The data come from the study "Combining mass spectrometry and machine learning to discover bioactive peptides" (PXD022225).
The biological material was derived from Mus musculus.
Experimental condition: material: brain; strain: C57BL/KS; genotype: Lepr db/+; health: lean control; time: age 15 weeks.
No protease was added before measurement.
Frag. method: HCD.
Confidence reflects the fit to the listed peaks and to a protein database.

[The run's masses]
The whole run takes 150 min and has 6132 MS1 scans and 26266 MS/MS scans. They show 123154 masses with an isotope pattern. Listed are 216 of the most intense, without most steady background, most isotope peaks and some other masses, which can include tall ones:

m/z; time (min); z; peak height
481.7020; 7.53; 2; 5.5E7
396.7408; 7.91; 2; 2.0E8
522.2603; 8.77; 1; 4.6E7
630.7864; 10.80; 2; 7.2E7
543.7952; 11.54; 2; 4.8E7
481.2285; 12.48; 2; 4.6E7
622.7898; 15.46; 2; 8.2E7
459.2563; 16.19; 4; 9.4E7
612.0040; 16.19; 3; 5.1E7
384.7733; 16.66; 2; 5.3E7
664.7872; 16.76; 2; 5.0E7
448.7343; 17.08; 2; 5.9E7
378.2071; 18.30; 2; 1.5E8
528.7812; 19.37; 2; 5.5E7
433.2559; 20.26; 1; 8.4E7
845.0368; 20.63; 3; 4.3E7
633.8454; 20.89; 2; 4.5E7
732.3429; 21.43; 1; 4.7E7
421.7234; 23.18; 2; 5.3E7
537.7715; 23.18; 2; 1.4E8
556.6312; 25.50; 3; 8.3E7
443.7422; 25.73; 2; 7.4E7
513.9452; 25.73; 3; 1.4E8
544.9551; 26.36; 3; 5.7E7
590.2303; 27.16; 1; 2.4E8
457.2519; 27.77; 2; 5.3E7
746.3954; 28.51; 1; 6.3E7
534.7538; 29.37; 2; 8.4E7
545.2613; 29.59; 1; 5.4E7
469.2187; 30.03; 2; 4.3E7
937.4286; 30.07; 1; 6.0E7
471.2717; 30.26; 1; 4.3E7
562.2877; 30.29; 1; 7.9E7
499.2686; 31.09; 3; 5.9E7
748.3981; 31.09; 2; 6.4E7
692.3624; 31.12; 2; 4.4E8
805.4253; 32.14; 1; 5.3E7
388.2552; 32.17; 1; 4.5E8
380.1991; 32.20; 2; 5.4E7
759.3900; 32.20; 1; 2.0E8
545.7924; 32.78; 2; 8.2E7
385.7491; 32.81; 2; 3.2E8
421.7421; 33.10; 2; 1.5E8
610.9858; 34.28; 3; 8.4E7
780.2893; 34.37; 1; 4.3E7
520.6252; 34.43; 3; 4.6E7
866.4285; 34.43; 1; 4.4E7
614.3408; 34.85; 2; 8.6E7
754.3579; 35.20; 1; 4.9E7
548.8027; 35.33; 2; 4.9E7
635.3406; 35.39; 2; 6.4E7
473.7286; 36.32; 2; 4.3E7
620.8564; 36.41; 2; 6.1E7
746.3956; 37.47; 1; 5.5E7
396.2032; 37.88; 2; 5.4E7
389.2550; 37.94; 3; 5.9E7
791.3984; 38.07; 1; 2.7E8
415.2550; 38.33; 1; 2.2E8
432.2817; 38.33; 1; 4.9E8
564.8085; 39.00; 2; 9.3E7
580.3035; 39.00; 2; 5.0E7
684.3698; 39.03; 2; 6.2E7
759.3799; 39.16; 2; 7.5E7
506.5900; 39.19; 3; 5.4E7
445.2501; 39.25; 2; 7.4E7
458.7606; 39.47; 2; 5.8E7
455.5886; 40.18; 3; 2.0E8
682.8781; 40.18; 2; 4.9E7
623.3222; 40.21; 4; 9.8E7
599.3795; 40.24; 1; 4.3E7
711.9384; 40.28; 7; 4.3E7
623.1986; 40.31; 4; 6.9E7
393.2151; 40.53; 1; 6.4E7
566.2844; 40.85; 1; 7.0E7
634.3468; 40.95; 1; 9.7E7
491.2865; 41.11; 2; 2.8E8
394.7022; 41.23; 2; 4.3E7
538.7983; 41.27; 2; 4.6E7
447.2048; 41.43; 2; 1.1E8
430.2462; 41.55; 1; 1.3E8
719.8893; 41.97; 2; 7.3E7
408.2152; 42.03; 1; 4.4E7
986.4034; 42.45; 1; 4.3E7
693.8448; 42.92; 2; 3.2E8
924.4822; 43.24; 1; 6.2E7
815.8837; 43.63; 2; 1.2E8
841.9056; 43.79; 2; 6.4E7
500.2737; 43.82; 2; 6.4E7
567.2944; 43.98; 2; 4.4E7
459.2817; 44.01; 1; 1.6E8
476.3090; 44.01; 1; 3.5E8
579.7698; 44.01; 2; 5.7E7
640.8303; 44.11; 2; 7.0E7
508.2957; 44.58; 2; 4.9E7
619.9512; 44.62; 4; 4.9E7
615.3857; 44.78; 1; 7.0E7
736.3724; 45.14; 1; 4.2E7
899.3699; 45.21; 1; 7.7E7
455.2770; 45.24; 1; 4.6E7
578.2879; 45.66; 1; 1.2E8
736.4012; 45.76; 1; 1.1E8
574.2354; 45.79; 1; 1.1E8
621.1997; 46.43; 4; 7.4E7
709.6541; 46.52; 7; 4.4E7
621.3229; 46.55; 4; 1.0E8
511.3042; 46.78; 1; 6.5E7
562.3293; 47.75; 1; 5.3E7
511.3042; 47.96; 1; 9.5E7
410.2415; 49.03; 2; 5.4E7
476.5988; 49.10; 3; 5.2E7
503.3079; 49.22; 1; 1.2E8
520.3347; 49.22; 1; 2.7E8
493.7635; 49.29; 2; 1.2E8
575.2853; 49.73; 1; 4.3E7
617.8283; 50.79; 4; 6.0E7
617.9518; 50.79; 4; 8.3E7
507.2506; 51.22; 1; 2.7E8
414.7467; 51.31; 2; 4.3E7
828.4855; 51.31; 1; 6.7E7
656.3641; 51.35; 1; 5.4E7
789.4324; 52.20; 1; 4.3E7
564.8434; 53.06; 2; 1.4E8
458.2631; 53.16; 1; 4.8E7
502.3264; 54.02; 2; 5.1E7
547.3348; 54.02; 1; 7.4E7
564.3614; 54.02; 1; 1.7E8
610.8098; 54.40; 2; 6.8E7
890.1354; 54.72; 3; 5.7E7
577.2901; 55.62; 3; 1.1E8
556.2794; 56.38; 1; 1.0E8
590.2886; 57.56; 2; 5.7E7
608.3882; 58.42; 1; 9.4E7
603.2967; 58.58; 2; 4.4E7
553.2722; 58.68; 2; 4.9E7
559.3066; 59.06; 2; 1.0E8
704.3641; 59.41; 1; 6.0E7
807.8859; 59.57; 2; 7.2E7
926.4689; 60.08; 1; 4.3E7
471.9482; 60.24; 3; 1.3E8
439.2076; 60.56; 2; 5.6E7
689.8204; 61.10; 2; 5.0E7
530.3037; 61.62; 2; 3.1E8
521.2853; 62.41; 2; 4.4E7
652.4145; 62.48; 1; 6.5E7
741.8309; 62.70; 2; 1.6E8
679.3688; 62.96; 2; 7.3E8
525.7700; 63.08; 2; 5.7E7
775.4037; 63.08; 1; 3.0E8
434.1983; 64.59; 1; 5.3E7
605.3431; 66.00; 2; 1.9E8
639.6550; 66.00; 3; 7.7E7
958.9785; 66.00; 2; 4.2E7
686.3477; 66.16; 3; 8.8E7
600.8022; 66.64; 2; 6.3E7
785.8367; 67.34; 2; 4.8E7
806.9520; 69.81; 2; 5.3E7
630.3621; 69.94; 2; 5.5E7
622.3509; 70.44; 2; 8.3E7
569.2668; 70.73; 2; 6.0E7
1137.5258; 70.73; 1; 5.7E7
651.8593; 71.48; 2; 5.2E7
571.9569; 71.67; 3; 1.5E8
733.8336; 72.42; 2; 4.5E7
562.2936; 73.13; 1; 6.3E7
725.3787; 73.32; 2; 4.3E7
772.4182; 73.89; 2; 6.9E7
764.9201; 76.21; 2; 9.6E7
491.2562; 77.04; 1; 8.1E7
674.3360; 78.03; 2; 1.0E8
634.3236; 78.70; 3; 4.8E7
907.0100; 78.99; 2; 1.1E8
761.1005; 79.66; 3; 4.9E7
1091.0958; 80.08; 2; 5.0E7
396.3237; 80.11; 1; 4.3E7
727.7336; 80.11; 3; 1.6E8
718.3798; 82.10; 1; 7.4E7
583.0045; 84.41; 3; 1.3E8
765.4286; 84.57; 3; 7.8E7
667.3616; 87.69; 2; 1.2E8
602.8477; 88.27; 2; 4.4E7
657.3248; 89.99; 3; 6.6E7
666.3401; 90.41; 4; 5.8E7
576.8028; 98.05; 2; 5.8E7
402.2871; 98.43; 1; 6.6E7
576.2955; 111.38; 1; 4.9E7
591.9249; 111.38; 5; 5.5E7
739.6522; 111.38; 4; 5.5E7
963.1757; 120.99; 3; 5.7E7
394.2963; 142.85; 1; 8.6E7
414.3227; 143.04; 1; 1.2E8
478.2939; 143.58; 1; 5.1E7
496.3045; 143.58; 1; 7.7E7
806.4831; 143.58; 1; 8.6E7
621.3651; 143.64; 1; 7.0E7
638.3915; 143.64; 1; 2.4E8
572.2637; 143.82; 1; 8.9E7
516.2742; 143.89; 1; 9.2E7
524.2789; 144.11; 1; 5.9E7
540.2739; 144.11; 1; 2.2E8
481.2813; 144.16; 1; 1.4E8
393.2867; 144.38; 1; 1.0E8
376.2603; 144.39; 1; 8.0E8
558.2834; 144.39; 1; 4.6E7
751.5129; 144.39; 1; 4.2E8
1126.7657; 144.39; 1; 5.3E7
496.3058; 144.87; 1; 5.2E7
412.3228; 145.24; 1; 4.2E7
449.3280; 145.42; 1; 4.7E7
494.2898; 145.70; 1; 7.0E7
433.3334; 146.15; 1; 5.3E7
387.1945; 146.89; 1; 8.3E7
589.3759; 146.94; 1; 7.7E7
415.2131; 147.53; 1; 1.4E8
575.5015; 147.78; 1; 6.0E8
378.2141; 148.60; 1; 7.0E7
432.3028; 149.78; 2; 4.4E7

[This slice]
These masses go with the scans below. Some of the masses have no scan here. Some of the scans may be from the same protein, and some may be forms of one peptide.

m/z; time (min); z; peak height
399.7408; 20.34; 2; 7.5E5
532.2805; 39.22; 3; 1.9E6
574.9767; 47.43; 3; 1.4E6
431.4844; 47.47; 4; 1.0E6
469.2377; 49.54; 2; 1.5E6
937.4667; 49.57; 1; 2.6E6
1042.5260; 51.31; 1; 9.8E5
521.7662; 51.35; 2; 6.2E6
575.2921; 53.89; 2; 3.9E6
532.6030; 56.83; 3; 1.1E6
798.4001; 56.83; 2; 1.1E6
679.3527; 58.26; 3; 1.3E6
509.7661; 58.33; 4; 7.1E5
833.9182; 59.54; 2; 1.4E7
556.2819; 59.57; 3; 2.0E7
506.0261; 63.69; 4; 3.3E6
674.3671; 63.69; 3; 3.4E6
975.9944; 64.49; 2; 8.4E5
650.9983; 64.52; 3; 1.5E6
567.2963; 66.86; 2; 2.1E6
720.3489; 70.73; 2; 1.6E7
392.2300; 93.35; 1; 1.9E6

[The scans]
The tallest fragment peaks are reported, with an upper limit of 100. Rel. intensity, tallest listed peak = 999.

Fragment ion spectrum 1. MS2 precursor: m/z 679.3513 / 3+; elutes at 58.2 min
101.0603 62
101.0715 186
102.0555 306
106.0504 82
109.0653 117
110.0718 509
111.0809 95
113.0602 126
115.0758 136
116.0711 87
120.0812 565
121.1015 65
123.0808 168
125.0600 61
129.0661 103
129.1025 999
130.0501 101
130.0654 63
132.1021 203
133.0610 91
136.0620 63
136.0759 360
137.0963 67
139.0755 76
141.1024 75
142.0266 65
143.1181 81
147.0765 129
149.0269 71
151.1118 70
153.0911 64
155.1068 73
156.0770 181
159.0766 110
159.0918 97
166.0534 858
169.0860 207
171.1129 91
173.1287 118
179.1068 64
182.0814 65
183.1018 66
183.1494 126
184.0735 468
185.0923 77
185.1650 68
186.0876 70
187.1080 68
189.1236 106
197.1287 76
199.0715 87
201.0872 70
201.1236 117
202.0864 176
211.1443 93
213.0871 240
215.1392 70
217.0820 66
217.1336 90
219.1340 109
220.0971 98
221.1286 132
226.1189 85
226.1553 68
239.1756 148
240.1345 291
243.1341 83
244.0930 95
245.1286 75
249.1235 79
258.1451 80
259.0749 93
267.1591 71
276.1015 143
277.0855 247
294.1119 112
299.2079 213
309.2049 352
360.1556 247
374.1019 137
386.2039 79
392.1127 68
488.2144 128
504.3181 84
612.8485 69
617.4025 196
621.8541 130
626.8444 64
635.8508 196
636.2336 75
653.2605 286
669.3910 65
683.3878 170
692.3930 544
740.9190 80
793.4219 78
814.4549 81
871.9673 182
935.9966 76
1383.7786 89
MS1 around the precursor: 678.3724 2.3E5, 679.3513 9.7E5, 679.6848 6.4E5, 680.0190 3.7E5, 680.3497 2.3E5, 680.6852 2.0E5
Assignment: EKQLEKMRNIIPFDQM[+15.9949]
Reliability: very strong, 98%
Peaks accounted for: 101.0715 (imm Q), 102.0555 (a1), 120.0812 (imm F), 166.0534 (y1), 185.0923 (b3-NH3(2+)), 240.1345 (b2-H2O), 258.1451 (b2), 276.1015 (y2-H2O), 277.0855 (y2-NH3), 294.1119 (y2), 360.1556 (internal PFD), 386.2039 (b3), 392.1127 (y3-NH3), 488.2144 (internal PFDQ), 626.8444 (b10-H2O(2+)), 635.8508 (b10(2+)), 636.2336 (y5-NH3), 653.2605 (y5), 683.3878 (b11-H2O(2+)), 692.3930 (b11(2+)), 740.9190 (b12(2+)), 814.4549 (b13(2+)), 871.9673 (b14(2+)), 935.9966 (b15(2+)), 1383.7786 (b11)

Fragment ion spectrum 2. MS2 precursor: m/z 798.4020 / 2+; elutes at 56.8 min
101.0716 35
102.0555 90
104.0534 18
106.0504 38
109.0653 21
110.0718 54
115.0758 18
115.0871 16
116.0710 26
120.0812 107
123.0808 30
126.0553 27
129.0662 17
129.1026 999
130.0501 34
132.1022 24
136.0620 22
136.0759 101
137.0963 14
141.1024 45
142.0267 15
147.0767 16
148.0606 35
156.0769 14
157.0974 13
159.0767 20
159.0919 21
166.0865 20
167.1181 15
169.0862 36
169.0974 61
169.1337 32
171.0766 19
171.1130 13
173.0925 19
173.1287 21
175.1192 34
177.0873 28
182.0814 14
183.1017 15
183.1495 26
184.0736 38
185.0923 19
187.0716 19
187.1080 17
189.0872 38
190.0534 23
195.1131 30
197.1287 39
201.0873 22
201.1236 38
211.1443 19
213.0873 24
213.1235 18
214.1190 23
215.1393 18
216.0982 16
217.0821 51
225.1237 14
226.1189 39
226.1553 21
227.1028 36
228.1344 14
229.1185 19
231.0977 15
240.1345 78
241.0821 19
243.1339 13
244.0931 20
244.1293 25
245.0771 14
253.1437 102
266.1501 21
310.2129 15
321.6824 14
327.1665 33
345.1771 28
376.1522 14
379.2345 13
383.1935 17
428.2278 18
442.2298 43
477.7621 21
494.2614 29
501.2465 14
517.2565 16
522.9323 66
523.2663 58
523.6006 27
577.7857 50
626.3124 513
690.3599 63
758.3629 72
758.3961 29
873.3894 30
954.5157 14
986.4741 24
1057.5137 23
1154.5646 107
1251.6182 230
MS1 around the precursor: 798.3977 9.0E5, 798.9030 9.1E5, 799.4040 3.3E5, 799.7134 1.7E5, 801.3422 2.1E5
Assignment: SEKPPAIDWAYYR
Reliability: very strong, 99%
Peaks accounted for: 102.0555 (imm E), 136.0759 (imm Y), 159.0919 (imm W), 175.1192 (y1), 189.0872 (a2), 217.0821 (b2), 266.1501 (internal PPA), 327.1665 (b3-H2O), 345.1771 (b3), 379.2345 (internal PPAI), 442.2298 (b4), 494.2614 (internal PPAID), 501.2465 (y3), 577.7857 (y9(2+)), 626.3124 (y10(2+)), 690.3599 (y11(2+)), 758.3629 (y5), 873.3894 (y6), 986.4741 (y7), 1057.5137 (y8), 1154.5646 (y9), 1251.6182 (y10)

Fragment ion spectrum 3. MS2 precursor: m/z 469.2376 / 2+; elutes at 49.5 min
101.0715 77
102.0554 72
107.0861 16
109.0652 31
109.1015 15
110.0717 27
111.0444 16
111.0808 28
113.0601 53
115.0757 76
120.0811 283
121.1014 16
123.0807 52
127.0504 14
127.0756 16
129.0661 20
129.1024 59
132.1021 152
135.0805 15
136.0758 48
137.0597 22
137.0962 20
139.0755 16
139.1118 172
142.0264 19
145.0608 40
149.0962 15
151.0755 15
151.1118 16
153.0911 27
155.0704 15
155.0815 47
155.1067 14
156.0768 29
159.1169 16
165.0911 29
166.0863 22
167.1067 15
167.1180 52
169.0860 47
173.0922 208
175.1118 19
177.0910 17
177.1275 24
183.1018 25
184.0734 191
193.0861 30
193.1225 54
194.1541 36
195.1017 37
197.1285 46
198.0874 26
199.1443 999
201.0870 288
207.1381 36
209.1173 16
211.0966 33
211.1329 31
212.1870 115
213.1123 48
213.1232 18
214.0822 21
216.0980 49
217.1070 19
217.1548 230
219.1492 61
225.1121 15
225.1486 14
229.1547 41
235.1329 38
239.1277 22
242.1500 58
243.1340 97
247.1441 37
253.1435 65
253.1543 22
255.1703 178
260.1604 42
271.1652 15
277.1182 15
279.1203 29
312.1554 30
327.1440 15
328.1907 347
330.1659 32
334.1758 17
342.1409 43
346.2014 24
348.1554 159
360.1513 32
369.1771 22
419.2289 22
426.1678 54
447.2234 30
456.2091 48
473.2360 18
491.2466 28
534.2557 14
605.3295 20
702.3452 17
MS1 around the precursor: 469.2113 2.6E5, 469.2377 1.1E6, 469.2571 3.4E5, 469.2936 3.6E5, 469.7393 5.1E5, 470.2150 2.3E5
Assignment: AEFVSGSQL
Reliability: very strong, 99%
Peaks accounted for: 101.0715 (imm Q), 102.0554 (imm E), 120.0811 (imm F), 132.1021 (y1), 173.0922 (a2), 201.0870 (b2), 242.1500 (y2-H2O), 243.1340 (y2-NH3), 260.1604 (y2), 330.1659 (y3-NH3), 334.1758 (internal FVS), 348.1554 (b3), 360.1513 (internal SGSQ), 419.2289 (a4), 447.2234 (b4), 473.2360 (y5-H2O), 491.2466 (y5), 534.2557 (b5)

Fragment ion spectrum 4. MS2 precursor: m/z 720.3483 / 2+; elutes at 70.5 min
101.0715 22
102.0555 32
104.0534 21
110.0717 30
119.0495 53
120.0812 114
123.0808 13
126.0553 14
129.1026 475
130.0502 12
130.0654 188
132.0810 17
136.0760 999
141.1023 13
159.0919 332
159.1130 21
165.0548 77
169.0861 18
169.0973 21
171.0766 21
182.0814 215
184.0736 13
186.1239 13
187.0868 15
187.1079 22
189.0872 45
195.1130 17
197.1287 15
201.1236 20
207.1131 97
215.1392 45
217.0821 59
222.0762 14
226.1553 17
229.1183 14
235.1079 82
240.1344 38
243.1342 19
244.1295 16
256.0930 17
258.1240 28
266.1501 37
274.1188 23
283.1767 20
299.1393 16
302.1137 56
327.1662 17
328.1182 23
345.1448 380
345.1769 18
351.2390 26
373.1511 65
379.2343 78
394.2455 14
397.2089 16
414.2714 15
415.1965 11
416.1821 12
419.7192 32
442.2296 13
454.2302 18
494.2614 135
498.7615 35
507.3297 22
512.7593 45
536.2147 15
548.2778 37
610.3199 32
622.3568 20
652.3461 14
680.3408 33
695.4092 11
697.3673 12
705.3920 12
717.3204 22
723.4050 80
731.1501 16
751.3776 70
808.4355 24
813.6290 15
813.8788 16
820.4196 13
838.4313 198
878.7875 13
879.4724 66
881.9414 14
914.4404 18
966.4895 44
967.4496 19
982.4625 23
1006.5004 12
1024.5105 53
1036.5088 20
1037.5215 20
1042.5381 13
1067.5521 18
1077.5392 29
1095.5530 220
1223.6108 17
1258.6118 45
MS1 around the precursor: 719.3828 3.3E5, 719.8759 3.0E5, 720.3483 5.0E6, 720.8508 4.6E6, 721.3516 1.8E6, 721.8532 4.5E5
Against scan 2, the neutral mass is about 156.11 Da lighter. The peaks in common include that scan's b2, b3 and b4. Moved by the same mass: scan 2's y3 to 345.1448 (y2 here).
Assignment: SEKPPAIDWAYY
Reliability: very strong, 99%
Peaks accounted for: 102.0555 (imm E), 136.0760 (imm Y), 141.1023 (internal PA-CO), 159.0919 (imm W), 169.0973 (internal PA), 182.0814 (y1), 189.0872 (a2), 195.1130 (internal PP), 201.1236 (internal ID-CO), 207.1131 (internal AY-CO), 217.0821 (b2), 226.1553 (internal KP), 229.1183 (internal ID), 235.1079 (internal AY), 258.1240 (internal WA), 266.1501 (internal PPA), 274.1188 (internal DW-CO), 302.1137 (internal DW), 327.1662 (b3-H2O), 345.1448 (y2), 345.1769 (b3), 373.1511 (internal DWA), 379.2343 (internal PPAI), 394.2455 (internal KPPA), 397.2089 (internal PAID), 415.1965 (internal IDW), 416.1821 (y3), 419.7192 (b8(2+)), 442.2296 (b4), 494.2614 (internal PPAID), 512.7593 (b9(2+)), 536.2147 (internal DWAY), 548.2778 (b10(2+)), 610.3199 (b6), 680.3408 (internal PPAIDW), 695.4092 (a7), 705.3920 (b7-H2O), 723.4050 (b7), 820.4196 (b8-H2O), 838.4313 (b8), 1006.5004 (b9-H2O), 1024.5105 (b9), 1067.5521 (a10), 1077.5392 (b10-H2O), 1095.5530 (b10), 1223.6108 (y10), 1258.6118 (b11)

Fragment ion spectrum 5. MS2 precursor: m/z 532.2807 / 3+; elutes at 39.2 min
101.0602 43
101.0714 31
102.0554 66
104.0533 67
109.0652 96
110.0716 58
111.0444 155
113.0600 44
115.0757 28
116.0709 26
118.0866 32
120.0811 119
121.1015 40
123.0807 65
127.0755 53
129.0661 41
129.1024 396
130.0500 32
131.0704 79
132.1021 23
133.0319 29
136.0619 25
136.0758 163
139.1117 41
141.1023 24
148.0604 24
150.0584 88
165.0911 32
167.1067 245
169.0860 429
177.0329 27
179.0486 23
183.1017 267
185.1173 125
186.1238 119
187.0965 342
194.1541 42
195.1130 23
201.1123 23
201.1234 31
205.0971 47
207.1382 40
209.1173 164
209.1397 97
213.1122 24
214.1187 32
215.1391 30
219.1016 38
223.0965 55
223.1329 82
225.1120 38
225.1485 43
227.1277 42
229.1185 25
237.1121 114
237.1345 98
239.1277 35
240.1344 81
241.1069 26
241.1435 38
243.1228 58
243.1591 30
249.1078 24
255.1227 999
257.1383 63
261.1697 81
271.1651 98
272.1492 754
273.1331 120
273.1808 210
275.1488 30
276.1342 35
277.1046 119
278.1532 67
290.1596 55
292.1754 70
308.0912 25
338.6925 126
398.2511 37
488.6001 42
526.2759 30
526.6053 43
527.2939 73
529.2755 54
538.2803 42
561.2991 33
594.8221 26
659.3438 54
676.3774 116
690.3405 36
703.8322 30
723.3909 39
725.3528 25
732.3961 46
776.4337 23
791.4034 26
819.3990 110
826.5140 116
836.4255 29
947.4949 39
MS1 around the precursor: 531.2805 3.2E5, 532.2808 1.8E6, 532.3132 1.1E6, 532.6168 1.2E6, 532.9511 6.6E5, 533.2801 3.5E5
Assignment: RIQEYEKQLEKM
Reliability: strong, 90%
Peaks accounted for: 101.0714 (imm Q), 102.0554 (imm E), 104.0533 (imm M), 136.0758 (imm Y), 150.0584 (y1), 278.1532 (y2), 398.2511 (b3), 526.2759 (parent-H2O(3+)), 526.6053 (parent-NH3(3+)), 527.2939 (b4), 529.2755 (b8-H2O(2+)), 538.2803 (b8(2+)), 594.8221 (b9(2+)), 659.3438 (b10(2+)), 723.3909 (b11(2+)), 776.4337 (y6), 791.4034 (a6), 819.3990 (b6), 947.4949 (b7)

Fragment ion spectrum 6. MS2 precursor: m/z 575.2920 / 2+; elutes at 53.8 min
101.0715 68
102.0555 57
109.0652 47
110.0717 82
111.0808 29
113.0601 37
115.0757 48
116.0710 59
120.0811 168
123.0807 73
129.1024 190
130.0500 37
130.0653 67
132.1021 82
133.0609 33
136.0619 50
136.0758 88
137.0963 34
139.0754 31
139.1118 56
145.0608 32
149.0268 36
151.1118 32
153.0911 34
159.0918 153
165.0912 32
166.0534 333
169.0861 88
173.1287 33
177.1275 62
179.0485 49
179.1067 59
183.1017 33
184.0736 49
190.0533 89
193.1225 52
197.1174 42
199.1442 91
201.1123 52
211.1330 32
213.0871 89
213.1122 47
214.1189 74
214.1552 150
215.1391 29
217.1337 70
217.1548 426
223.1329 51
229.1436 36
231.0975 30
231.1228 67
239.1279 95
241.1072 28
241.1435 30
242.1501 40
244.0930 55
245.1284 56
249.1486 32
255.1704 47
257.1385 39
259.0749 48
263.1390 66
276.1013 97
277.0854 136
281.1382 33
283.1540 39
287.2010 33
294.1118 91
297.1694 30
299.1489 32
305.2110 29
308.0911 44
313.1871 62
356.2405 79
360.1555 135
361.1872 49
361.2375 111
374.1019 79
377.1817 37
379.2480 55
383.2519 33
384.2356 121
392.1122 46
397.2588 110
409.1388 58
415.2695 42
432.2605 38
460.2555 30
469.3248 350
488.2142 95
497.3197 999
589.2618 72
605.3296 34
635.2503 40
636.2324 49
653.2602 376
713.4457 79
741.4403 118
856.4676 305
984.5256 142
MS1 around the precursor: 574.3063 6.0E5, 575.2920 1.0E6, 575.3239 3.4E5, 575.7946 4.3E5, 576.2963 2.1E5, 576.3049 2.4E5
Relative to scan 1, this peptide measures about 886.46 Da lighter. Shared peaks include that scan's y1, y2 and y5. Shifted by that mass: scan 1's b11 to 497.3197 (b4 here).
Assignment: RNIIPFDQM[+15.9949]
Reliability: very strong, 99%
Peaks accounted for: 101.0715 (imm Q), 102.0555 (y1-CH4SO), 120.0811 (imm F), 166.0534 (y1), 276.1013 (y2-H2O), 277.0854 (y2-NH3), 294.1118 (y2), 356.2405 (a3), 360.1555 (internal PFD), 384.2356 (b3), 392.1122 (y3-NH3), 409.1388 (y3), 469.3248 (a4), 488.2142 (internal PFDQ), 497.3197 (b4), 589.2618 (y5-CH4SO), 635.2503 (y5-H2O), 636.2324 (y5-NH3), 653.2602 (y5), 713.4457 (a6), 741.4403 (b6), 856.4676 (b7), 984.5256 (b8)

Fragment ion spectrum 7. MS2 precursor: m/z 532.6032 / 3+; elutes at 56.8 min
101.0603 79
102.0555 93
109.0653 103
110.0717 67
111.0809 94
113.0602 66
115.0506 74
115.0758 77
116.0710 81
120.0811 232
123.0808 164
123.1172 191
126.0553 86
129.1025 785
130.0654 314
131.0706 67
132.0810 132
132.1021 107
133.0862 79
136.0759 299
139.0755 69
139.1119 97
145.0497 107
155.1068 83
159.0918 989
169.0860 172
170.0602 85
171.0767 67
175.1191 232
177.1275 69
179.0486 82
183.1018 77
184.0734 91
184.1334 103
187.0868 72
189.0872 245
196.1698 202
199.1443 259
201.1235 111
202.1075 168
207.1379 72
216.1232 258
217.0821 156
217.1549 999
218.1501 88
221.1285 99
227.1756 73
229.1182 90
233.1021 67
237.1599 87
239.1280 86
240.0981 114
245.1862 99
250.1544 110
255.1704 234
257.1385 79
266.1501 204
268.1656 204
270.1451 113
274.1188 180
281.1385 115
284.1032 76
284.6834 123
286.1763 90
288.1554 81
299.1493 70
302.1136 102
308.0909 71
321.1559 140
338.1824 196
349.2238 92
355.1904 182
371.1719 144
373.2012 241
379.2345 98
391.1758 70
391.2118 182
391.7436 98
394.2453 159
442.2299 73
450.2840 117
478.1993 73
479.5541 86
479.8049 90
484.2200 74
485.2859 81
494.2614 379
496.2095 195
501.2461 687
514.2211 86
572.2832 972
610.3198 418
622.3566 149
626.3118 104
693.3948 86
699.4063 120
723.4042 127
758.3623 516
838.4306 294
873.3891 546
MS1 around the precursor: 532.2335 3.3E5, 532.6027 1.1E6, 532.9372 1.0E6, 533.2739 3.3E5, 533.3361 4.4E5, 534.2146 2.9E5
Same neutral mass as scan 2, in a different charge state and at about the same time. Recurring here: scan 2's b2, b4, y1, y3, y5, y6 and y10(2+).
Assignment: SEKPPAIDWAYYR
Reliability: very strong, 99%
Peaks accounted for: 102.0555 (imm E), 136.0759 (imm Y), 159.0918 (imm W), 175.1191 (y1), 189.0872 (a2), 217.0821 (b2), 266.1501 (internal PPA), 270.1451 (b5(2+)), 321.1559 (y2-NH3), 338.1824 (y2), 371.1719 (y5-NH3(2+)), 379.2345 (internal PPAI), 394.2453 (internal KPPA), 442.2299 (b4), 484.2200 (y3-NH3), 494.2614 (internal PPAID), 501.2461 (y3), 572.2832 (y4), 610.3198 (b6), 626.3118 (y10(2+)), 723.4042 (b7), 758.3623 (y5), 838.4306 (b8), 873.3891 (y6)

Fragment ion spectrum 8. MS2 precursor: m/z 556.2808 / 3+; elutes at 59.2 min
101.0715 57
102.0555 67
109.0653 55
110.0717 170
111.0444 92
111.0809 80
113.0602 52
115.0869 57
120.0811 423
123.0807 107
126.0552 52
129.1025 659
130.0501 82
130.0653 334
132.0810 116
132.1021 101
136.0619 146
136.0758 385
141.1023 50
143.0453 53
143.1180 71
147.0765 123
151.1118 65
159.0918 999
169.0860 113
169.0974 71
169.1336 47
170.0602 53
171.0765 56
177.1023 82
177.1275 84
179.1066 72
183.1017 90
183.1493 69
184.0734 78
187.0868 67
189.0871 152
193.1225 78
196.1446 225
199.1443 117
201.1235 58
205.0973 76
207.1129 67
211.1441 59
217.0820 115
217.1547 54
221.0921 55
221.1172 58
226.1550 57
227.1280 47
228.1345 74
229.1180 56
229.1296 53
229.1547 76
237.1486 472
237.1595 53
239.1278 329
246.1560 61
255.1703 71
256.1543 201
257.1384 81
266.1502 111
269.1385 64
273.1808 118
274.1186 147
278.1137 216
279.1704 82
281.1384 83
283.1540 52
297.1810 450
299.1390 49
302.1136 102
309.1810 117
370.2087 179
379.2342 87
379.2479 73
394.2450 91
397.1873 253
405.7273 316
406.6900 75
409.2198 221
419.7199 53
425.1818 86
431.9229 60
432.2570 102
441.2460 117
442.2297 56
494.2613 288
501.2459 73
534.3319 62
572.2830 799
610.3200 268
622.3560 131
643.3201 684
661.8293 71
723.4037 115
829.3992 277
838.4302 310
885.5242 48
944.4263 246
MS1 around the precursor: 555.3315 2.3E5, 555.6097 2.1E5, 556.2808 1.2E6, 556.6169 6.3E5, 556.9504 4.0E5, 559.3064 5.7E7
Relative to scan 2, this peptide measures about 71.03 Da heavier. The peaks in common include that scan's b2 and b4. Moved by the same mass, divided by the ion's charge: that scan's y1 to 246.1560 (y2 here), y3 to 572.2830 (y4 here), y5 to 829.3992 (y6 here), y6 to 944.4263 (y7 here), y10(2+) to 661.8293 (y11(2+) here).
Assignment: SEKPPAIDWAYYRA
Reliability: very strong, 99%
Peaks accounted for: 102.0555 (imm E), 136.0758 (imm Y), 159.0918 (imm W), 189.0871 (a2), 217.0820 (b2), 229.1296 (y2-NH3), 246.1560 (y2), 266.1502 (internal PPA), 379.2342 (internal PPAI), 394.2450 (internal KPPA), 406.6900 (y6-NH3(2+)), 409.2198 (y3), 419.7199 (b8(2+)), 442.2297 (b4), 494.2613 (internal PPAID), 572.2830 (y4), 610.3200 (b6), 643.3201 (y5), 661.8293 (y11(2+)), 723.4037 (b7), 829.3992 (y6), 838.4302 (b8), 944.4263 (y7)

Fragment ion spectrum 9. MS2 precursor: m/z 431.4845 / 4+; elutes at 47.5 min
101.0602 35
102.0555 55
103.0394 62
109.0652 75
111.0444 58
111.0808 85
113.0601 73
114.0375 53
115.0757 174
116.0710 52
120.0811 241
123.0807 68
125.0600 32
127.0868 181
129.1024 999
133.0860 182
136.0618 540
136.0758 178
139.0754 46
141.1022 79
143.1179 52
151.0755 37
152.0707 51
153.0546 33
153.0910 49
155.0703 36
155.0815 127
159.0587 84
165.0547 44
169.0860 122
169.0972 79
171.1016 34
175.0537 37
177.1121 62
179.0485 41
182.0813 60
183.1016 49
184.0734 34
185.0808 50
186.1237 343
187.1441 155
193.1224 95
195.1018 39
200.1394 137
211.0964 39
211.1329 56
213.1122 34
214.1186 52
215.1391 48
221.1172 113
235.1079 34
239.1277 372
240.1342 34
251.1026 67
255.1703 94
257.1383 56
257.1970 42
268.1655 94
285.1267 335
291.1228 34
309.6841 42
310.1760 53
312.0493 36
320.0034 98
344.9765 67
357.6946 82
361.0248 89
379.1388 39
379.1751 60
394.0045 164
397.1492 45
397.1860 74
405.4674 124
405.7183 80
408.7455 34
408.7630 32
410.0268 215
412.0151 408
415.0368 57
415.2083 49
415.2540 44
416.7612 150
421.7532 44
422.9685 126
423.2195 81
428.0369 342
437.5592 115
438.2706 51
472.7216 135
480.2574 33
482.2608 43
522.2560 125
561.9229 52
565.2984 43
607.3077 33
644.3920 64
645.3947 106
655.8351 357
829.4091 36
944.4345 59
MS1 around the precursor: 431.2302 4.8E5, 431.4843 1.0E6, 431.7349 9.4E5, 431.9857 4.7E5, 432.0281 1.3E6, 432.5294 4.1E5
Assignment: NVAKPGLVDDFEKKY
Reliability: very strong, 99%
Peaks accounted for: 102.0555 (imm E), 120.0811 (imm F), 136.0758 (imm Y), 182.0813 (y1), 186.1237 (a2), 214.1186 (b2), 310.1760 (y2), 357.6946 (y5(2+)), 415.2083 (y6(2+)), 437.5592 (y11(3+)), 438.2706 (y3), 472.7216 (y7(2+)), 480.2574 (y12(3+)), 522.2560 (y8(2+)), 607.3077 (y10(2+)), 655.8351 (y11(2+)), 829.4091 (y6), 944.4345 (y7)

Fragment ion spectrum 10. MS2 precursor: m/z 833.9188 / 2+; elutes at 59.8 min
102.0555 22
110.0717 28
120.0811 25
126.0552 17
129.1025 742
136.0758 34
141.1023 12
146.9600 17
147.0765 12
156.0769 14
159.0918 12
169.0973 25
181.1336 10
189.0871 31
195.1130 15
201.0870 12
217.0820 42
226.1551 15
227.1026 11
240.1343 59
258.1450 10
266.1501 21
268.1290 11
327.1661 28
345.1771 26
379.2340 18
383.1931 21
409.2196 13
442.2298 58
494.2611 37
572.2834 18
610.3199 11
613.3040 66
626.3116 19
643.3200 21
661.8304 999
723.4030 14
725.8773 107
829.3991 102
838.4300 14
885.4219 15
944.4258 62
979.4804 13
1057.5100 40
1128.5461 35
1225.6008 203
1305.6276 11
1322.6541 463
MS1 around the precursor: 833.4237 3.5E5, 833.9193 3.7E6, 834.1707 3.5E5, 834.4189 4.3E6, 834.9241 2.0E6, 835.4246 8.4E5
Same neutral mass as scan 8, at another charge. Shared peaks include scan 8's b7, b8, y3, y4, y5, y6, y7 and y11(2+).
Assignment: SEKPPAIDWAYYRA
Reliability: very strong, 99%
Peaks accounted for: 102.0555 (imm E), 136.0758 (imm Y), 141.1023 (internal PA-CO), 159.0918 (imm W), 169.0973 (internal PA), 189.0871 (a2), 195.1130 (internal PP), 217.0820 (b2), 226.1551 (internal KP), 240.1343 (internal EK-H2O), 258.1450 (internal EK), 266.1501 (internal PPA), 327.1661 (b3-H2O), 345.1771 (b3), 379.2340 (internal PPAI), 409.2196 (y3), 442.2298 (b4), 494.2611 (internal PPAID), 572.2834 (y4), 610.3199 (b6), 613.3040 (y10(2+)), 643.3200 (y5), 661.8304 (y11(2+)), 723.4030 (b7), 725.8773 (y12(2+)), 829.3991 (y6), 838.4300 (b8), 944.4258 (y7), 1057.5100 (y8), 1128.5461 (y9), 1225.6008 (y10), 1305.6276 (y11-NH3), 1322.6541 (y11)

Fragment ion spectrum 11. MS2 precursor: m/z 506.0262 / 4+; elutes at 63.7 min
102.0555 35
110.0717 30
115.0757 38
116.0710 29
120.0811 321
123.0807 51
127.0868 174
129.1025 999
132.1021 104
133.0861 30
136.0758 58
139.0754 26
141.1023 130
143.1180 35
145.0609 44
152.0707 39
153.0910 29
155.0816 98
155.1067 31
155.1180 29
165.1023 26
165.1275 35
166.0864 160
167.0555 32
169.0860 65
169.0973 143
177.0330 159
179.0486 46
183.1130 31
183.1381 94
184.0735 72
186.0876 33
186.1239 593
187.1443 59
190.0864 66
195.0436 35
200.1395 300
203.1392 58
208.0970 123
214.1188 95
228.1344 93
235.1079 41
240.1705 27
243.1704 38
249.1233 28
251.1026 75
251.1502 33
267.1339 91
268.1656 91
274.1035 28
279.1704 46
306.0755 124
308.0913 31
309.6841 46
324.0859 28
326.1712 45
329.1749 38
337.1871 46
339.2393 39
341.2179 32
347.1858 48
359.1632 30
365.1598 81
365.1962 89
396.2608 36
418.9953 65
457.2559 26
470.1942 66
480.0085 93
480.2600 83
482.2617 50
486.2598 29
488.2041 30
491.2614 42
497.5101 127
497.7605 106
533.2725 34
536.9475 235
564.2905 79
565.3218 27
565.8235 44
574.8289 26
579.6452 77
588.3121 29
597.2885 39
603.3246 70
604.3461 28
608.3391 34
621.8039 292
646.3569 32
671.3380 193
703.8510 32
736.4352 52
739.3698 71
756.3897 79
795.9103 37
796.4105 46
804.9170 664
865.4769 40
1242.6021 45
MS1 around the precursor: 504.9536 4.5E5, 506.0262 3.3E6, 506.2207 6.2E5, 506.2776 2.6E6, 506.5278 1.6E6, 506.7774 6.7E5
Relative to scan 9, the neutral mass is about 298.17 Da heavier. The peaks in common include scan 9's b2. Shifted by that mass, divided by the ion's charge: that scan's y2 to 608.3391 (y5 here), y3 to 736.4352 (y6 here), y6(2+) to 564.2905 (y9(2+) here), y7 to 1242.6021 (y10 here), y7(2+) to 621.8039 (y10(2+) here).
Assignment: NVAKPGLVDDFEKKYNAL
Reliability: very strong, 99%
Peaks accounted for: 102.0555 (imm E), 120.0811 (imm F), 132.1021 (y1), 136.0758 (imm Y), 186.1239 (a2), 203.1392 (y2), 214.1188 (b2), 268.1656 (internal PGL), 396.2608 (internal VAKP), 482.2617 (internal PGLVD), 536.9475 (y14(3+)), 564.2905 (y9(2+)), 579.6452 (y15(3+)), 597.2885 (internal PGLVDD), 603.3246 (y16(3+)), 608.3391 (y5), 621.8039 (y10(2+)), 671.3380 (y11(2+)), 736.4352 (y6), 756.3897 (y13(2+)), 795.9103 (y14-H2O(2+)), 796.4105 (y14-NH3(2+)), 804.9170 (y14(2+)), 865.4769 (y7), 1242.6021 (y10)

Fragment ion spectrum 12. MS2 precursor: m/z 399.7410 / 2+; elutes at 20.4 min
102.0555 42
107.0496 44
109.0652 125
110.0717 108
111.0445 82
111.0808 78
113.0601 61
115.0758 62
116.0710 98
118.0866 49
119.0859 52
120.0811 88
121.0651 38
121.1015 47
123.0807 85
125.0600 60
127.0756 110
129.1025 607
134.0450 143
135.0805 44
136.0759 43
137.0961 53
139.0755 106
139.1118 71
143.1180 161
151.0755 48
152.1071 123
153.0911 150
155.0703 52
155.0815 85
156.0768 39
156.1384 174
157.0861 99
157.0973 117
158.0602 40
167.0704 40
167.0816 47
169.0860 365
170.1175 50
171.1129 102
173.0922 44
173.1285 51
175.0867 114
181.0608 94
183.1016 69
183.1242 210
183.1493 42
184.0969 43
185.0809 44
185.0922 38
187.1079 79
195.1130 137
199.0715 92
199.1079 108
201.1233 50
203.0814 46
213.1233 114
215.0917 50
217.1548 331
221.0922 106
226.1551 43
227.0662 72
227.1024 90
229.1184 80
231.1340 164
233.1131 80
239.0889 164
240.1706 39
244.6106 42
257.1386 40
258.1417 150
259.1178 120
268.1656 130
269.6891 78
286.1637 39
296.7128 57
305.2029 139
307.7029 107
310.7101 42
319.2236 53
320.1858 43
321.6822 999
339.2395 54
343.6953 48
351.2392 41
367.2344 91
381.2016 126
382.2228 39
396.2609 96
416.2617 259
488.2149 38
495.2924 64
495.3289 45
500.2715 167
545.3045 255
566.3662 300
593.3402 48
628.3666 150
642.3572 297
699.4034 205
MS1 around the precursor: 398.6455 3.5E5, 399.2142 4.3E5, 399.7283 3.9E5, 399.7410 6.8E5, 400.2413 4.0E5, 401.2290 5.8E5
Assignment: VAKPGLVD
Reliability: strong, 90%
Peaks accounted for: 134.0450 (y1), 143.1180 (a2), 171.1129 (b2), 233.1131 (y2), 396.2609 (b4), 500.2715 (y5), 566.3662 (b6), 628.3666 (y6), 699.4034 (y7)

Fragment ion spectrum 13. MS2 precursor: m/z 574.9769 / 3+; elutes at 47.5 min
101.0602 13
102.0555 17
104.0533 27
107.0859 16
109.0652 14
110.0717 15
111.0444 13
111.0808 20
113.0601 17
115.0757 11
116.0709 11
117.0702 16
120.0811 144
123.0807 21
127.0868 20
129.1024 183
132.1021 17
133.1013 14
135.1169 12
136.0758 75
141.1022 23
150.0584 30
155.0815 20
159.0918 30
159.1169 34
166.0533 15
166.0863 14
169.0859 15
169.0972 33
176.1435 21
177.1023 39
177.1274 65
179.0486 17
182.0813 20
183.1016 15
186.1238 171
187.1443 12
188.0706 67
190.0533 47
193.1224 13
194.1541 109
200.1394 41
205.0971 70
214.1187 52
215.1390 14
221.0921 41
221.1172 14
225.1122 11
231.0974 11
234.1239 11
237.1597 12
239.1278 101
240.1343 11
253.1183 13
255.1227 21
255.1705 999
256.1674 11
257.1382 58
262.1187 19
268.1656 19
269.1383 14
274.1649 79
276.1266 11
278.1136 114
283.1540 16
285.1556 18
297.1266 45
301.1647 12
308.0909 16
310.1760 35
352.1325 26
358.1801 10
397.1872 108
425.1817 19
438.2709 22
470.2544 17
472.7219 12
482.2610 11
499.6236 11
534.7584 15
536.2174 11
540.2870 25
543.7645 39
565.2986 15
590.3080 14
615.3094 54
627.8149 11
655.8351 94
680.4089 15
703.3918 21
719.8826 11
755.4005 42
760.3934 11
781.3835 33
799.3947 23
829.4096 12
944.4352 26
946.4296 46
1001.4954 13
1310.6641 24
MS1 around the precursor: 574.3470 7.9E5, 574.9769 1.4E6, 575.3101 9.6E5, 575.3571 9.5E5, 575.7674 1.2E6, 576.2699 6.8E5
Same neutral mass as scan 9, in a different charge state and at about the same time. The peaks in common include that scan's b2, y1, y2, y3, y6, y7, y7(2+) and y11(2+).
Assignment: NVAKPGLVDDFEKKY
Reliability: very strong, 99%
Peaks accounted for: 102.0555 (imm E), 120.0811 (imm F), 136.0758 (imm Y), 182.0813 (y1), 186.1238 (a2), 214.1187 (b2), 285.1556 (b3), 310.1760 (y2), 438.2709 (y3), 472.7219 (y7(2+)), 655.8351 (y11(2+)), 680.4089 (b7), 719.8826 (y12(2+)), 755.4005 (y13(2+)), 829.4096 (y6), 944.4352 (y7), 1310.6641 (y11)

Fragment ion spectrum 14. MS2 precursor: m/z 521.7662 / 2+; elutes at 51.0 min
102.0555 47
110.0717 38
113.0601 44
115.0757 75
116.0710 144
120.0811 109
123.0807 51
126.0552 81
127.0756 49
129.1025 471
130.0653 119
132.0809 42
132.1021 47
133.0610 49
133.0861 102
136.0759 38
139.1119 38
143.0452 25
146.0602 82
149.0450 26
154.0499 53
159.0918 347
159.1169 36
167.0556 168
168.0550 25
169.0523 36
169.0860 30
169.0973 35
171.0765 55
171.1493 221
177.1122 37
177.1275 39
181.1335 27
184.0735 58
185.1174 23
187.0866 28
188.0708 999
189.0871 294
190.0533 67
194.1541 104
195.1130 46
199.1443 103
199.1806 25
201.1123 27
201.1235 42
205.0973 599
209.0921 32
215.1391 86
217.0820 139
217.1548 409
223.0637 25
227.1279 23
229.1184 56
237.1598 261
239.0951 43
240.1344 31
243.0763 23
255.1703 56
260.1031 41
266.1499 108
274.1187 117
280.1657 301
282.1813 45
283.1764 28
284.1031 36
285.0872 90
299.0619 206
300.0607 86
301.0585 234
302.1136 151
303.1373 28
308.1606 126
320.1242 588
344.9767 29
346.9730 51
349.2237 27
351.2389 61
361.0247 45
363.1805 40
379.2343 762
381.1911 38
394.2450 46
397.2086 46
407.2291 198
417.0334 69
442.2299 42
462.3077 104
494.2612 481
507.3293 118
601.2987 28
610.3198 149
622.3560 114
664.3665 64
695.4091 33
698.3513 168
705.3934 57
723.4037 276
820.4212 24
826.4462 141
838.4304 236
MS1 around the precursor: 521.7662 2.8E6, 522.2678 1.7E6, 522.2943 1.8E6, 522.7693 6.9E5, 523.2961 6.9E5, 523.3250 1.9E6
Relative to scan 4, the neutral mass is about 397.16 Da lighter. The peaks in common include that scan's b2, b4, b6, b7 and b8. Moved by the same mass: that scan's y10 to 826.4462 (y7 here).
Assignment: SEKPPAIDW
Reliability: very strong, 99%
Peaks accounted for: 102.0555 (imm E), 159.0918 (imm W), 187.0866 (y1-H2O), 189.0871 (a2), 205.0973 (y1), 217.0820 (b2), 266.1499 (internal PPA), 282.1813 (internal PAI), 302.1136 (y2-H2O), 320.1242 (y2), 379.2343 (internal PPAI), 394.2450 (internal KPPA), 397.2086 (internal PAID), 442.2299 (b4), 494.2612 (internal PPAID), 601.2987 (y5), 610.3198 (b6), 695.4091 (a7), 698.3513 (y6), 705.3934 (b7-H2O), 723.4037 (b7), 820.4212 (b8-H2O), 826.4462 (y7), 838.4304 (b8)

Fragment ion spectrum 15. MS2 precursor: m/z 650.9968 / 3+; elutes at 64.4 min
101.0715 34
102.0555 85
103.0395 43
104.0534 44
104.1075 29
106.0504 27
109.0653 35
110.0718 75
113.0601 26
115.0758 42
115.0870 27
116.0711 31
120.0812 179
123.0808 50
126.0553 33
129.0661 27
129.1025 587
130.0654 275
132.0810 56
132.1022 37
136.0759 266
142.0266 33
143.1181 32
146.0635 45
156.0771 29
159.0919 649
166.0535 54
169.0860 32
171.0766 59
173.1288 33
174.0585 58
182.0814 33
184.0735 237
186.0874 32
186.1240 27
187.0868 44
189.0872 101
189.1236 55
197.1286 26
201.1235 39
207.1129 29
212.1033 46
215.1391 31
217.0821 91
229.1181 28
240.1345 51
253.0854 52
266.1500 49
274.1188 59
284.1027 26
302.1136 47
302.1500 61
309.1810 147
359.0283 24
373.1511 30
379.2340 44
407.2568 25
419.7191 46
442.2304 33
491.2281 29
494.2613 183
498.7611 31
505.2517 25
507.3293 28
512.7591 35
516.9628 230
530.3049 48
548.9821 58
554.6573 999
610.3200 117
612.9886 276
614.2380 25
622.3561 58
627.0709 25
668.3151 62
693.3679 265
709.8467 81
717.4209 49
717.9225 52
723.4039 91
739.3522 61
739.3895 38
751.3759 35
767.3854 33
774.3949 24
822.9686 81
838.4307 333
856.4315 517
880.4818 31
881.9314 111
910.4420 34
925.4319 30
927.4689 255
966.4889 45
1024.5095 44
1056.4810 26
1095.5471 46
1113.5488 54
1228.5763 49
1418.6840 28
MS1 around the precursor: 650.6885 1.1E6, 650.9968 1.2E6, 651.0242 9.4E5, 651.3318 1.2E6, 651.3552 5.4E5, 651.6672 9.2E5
Relative to scan 10, the neutral mass is about 284.15 Da heavier. Recurring here: scan 10's b2, b4, b6, b7 and b8. Shifted by that mass: scan 10's y3 to 693.3679 (y6 here), y4 to 856.4315 (y7 here), y5 to 927.4689 (y8 here), y6 to 1113.5488 (y9 here), y7 to 1228.5763 (y10 here).
Assignment: SEKPPAIDWAYYRANVA
Reliability: very strong, 99%
Peaks accounted for: 102.0555 (imm E), 136.0759 (imm Y), 159.0919 (imm W), 189.0872 (a2), 189.1236 (y2), 217.0821 (b2), 266.1500 (internal PPA), 373.1511 (internal DWA), 379.2340 (internal PPAI), 419.7191 (b8(2+)), 442.2304 (b4), 494.2613 (internal PPAID), 505.2517 (internal YRAN), 512.7591 (b9(2+)), 530.3049 (y5), 610.3200 (b6), 693.3679 (y6), 723.4039 (b7), 838.4307 (b8), 856.4315 (y7), 881.9314 (b15(2+)), 910.4420 (y8-NH3), 927.4689 (y8), 1024.5095 (b9), 1095.5471 (b10), 1113.5488 (y9), 1228.5763 (y10)

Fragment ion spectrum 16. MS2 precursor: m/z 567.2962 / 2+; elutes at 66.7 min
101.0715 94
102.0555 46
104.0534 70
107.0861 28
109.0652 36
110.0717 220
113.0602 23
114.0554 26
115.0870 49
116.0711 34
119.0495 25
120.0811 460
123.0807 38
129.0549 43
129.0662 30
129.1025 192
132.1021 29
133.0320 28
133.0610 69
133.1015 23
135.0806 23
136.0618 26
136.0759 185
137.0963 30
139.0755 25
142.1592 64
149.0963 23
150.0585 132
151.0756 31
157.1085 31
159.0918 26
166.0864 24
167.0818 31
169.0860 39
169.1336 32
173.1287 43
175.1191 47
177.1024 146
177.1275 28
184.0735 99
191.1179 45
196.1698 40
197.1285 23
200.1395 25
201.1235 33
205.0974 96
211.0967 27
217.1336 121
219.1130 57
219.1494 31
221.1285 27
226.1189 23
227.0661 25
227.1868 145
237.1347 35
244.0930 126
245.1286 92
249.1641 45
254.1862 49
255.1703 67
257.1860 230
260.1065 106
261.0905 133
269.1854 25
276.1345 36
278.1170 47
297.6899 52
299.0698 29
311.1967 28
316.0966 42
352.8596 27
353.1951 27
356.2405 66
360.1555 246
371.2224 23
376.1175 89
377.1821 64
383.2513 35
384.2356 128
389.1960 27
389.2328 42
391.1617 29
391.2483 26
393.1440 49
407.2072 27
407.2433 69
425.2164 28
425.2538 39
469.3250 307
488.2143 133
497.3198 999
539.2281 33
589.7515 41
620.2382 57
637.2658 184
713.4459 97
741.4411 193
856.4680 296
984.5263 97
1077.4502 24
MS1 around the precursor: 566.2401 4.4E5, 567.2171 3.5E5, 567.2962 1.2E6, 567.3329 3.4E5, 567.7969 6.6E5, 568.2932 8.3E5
Relative to scan 6, the neutral mass is about 15.99 Da lighter. The peaks in common include scan 6's b3, b4, b6, b7 and b8. Shifted by that mass: scan 6's y1 to 150.0585, y2 to 278.1170, y3 to 393.1440, y5 to 637.2658.
Assignment: RNIIPFDQM
Reliability: very strong, 99%
Peaks accounted for: 101.0715 (imm Q), 104.0534 (imm M), 120.0811 (imm F), 150.0585 (y1), 249.1641 (b4(2+)), 260.1065 (y2-H2O), 261.0905 (y2-NH3), 278.1170 (y2), 297.6899 (b5(2+)), 356.2405 (a3), 360.1555 (internal PFD), 371.2224 (b6(2+)), 376.1175 (y3-NH3), 384.2356 (b3), 391.1617 (internal FDQ), 393.1440 (y3), 469.3250 (a4), 488.2143 (internal PFDQ), 497.3198 (b4), 620.2382 (y5-NH3), 637.2658 (y5), 713.4459 (a6), 741.4411 (b6), 856.4680 (b7), 984.5263 (b8)

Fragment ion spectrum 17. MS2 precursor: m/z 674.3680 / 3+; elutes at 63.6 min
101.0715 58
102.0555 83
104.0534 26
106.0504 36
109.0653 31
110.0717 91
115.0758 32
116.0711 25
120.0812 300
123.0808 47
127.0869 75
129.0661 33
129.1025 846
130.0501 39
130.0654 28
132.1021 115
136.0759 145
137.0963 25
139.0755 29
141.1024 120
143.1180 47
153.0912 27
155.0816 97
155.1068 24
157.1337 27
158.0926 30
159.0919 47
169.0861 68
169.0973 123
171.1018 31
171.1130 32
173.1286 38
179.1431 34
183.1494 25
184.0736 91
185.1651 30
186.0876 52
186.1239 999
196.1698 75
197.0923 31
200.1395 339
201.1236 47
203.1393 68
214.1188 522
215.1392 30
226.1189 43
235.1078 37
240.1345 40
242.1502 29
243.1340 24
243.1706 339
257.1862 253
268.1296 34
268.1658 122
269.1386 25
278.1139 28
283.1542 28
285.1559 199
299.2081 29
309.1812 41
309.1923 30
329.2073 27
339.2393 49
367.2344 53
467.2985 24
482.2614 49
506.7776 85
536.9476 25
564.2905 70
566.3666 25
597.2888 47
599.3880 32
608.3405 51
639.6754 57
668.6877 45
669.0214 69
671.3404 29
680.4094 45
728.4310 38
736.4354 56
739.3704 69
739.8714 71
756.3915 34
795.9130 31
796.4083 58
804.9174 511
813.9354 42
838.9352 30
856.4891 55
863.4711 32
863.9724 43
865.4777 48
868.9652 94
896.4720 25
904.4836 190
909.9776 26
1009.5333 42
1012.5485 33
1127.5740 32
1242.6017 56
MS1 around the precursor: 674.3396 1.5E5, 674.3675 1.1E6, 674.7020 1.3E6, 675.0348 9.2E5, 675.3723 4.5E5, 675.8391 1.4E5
The same neutral mass as scan 11, at another charge and at about the same time. Shared peaks include that scan's y5, y6, y7, y9(2+), y10, y11(2+), y13(2+) and y14(2+).
Assignment: NVAKPGLVDDFEKKYNAL
Reliability: very strong, 99%
Peaks accounted for: 102.0555 (imm E), 120.0812 (imm F), 127.0869 (internal PG-CO), 132.1021 (y1), 136.0759 (imm Y), 143.1180 (internal VA-CO), 155.0816 (internal PG), 158.0926 (internal NA-CO), 171.1130 (internal VA), 186.0876 (internal NA), 186.1239 (a2), 197.0923 (b2-NH3), 200.1395 (internal AK), 203.1393 (y2), 214.1188 (b2), 268.1296 (b3-NH3), 268.1658 (internal PGL), 278.1139 (internal YN), 285.1559 (b3), 299.2081 (internal VAK), 367.2344 (internal PGLV), 482.2614 (internal PGLVD), 506.7776 (y8(2+)), 564.2905 (y9(2+)), 597.2888 (internal PGLVDD), 608.3405 (y5), 668.6877 (parent-NH3(3+)), 669.0214 (parent-NH3(3+)+i), 671.3404 (y11(2+)), 680.4094 (b7), 736.4354 (y6), 756.3915 (y13(2+)), 795.9130 (y14-H2O(2+)), 796.4083 (y14-NH3(2+)), 804.9174 (y14(2+)), 865.4777 (y7), 868.9652 (y15(2+)), 904.4836 (y16(2+)), 909.9776 (b16(2+)), 1009.5333 (b10), 1012.5485 (y8), 1127.5740 (y9), 1242.6017 (y10)

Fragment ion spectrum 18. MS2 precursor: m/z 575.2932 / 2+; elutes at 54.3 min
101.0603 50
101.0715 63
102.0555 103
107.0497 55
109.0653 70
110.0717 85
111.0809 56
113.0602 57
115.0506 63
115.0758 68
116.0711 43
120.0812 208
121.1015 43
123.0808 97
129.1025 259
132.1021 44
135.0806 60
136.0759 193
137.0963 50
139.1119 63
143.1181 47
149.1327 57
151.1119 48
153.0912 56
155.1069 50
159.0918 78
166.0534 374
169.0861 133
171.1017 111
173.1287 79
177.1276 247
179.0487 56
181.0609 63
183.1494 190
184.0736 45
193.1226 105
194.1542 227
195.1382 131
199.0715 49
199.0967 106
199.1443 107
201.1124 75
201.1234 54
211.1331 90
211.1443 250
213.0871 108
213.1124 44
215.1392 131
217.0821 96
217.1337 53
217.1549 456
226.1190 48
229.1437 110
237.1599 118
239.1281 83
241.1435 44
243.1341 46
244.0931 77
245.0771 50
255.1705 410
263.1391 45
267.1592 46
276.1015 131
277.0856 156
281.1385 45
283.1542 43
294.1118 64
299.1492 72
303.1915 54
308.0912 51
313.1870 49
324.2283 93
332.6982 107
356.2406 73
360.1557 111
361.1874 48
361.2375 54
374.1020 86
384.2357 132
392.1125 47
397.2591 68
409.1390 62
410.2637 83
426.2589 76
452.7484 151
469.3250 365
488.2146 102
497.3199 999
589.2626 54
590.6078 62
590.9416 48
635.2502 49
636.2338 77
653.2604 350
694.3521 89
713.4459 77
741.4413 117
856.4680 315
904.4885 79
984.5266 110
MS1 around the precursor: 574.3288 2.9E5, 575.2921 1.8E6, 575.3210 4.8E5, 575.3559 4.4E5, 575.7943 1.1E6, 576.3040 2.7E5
The same precursor as scan 6. Shared peaks include scan 6's b4, b6, b7, b8, y1, y2, y3 and y5.
Assignment: RNIIPFDQM[+15.9949]
Reliability: very strong, 99%
Peaks accounted for: 101.0715 (imm Q), 102.0555 (y1-CH4SO), 120.0812 (imm F), 166.0534 (y1), 276.1015 (y2-H2O), 277.0856 (y2-NH3), 294.1118 (y2), 324.2283 (internal IIP), 356.2406 (a3), 360.1557 (internal PFD), 384.2357 (b3), 392.1125 (y3-NH3), 409.1390 (y3), 469.3250 (a4), 488.2146 (internal PFDQ), 497.3199 (b4), 589.2626 (y5-CH4SO), 635.2502 (y5-H2O), 636.2338 (y5-NH3), 653.2604 (y5), 713.4459 (a6), 741.4413 (b6), 856.4680 (b7), 984.5266 (b8)

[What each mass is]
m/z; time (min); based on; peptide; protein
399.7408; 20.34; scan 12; VAKPGLVD; Atp5pd
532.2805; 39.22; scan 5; RIQEYEKQLEKM; Atp5pd
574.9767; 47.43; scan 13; NVAKPGLVDDFEKKY; Atp5pd
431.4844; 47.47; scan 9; NVAKPGLVDDFEKKY; Atp5pd
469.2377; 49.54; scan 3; AEFVSGSQL; Atp5pd
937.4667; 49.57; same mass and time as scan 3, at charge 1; AEFVSGSQL; Atp5pd
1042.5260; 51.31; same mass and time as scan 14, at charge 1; SEKPPAIDW; Atp5pd
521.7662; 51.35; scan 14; SEKPPAIDW; Atp5pd
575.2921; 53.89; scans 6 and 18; RNIIPFDQM[+15.9949]; Atp5pd
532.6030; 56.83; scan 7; SEKPPAIDWAYYR; Atp5pd
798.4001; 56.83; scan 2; SEKPPAIDWAYYR; Atp5pd
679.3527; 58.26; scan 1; EKQLEKMRNIIPFDQM[+15.9949]; Atp5pd
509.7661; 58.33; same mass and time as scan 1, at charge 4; EKQLEKMRNIIPFDQM[+15.9949]; Atp5pd
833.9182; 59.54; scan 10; SEKPPAIDWAYYRA; Atp5pd
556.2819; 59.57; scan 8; SEKPPAIDWAYYRA; Atp5pd
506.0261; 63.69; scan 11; NVAKPGLVDDFEKKYNAL; Atp5pd
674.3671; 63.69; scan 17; NVAKPGLVDDFEKKYNAL; Atp5pd
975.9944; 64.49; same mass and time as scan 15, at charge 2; SEKPPAIDWAYYRANVA; Atp5pd
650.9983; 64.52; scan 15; SEKPPAIDWAYYRANVA; Atp5pd
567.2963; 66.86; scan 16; RNIIPFDQM; Atp5pd
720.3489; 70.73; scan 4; SEKPPAIDWAYY; Atp5pd
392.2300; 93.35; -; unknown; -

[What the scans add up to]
- Scans 1, 2, 3, 4, 5, 6, 7, 8, 9, 10, 11, 12, 13, 14, 15, 16, 17 and 18: 12 peptides of ATP synthase peripheral stalk subunit d, mitochondrial (Atp5pd, Q9DCX2). These scans cover residues 46-77 and 102-131 of its 161 residues.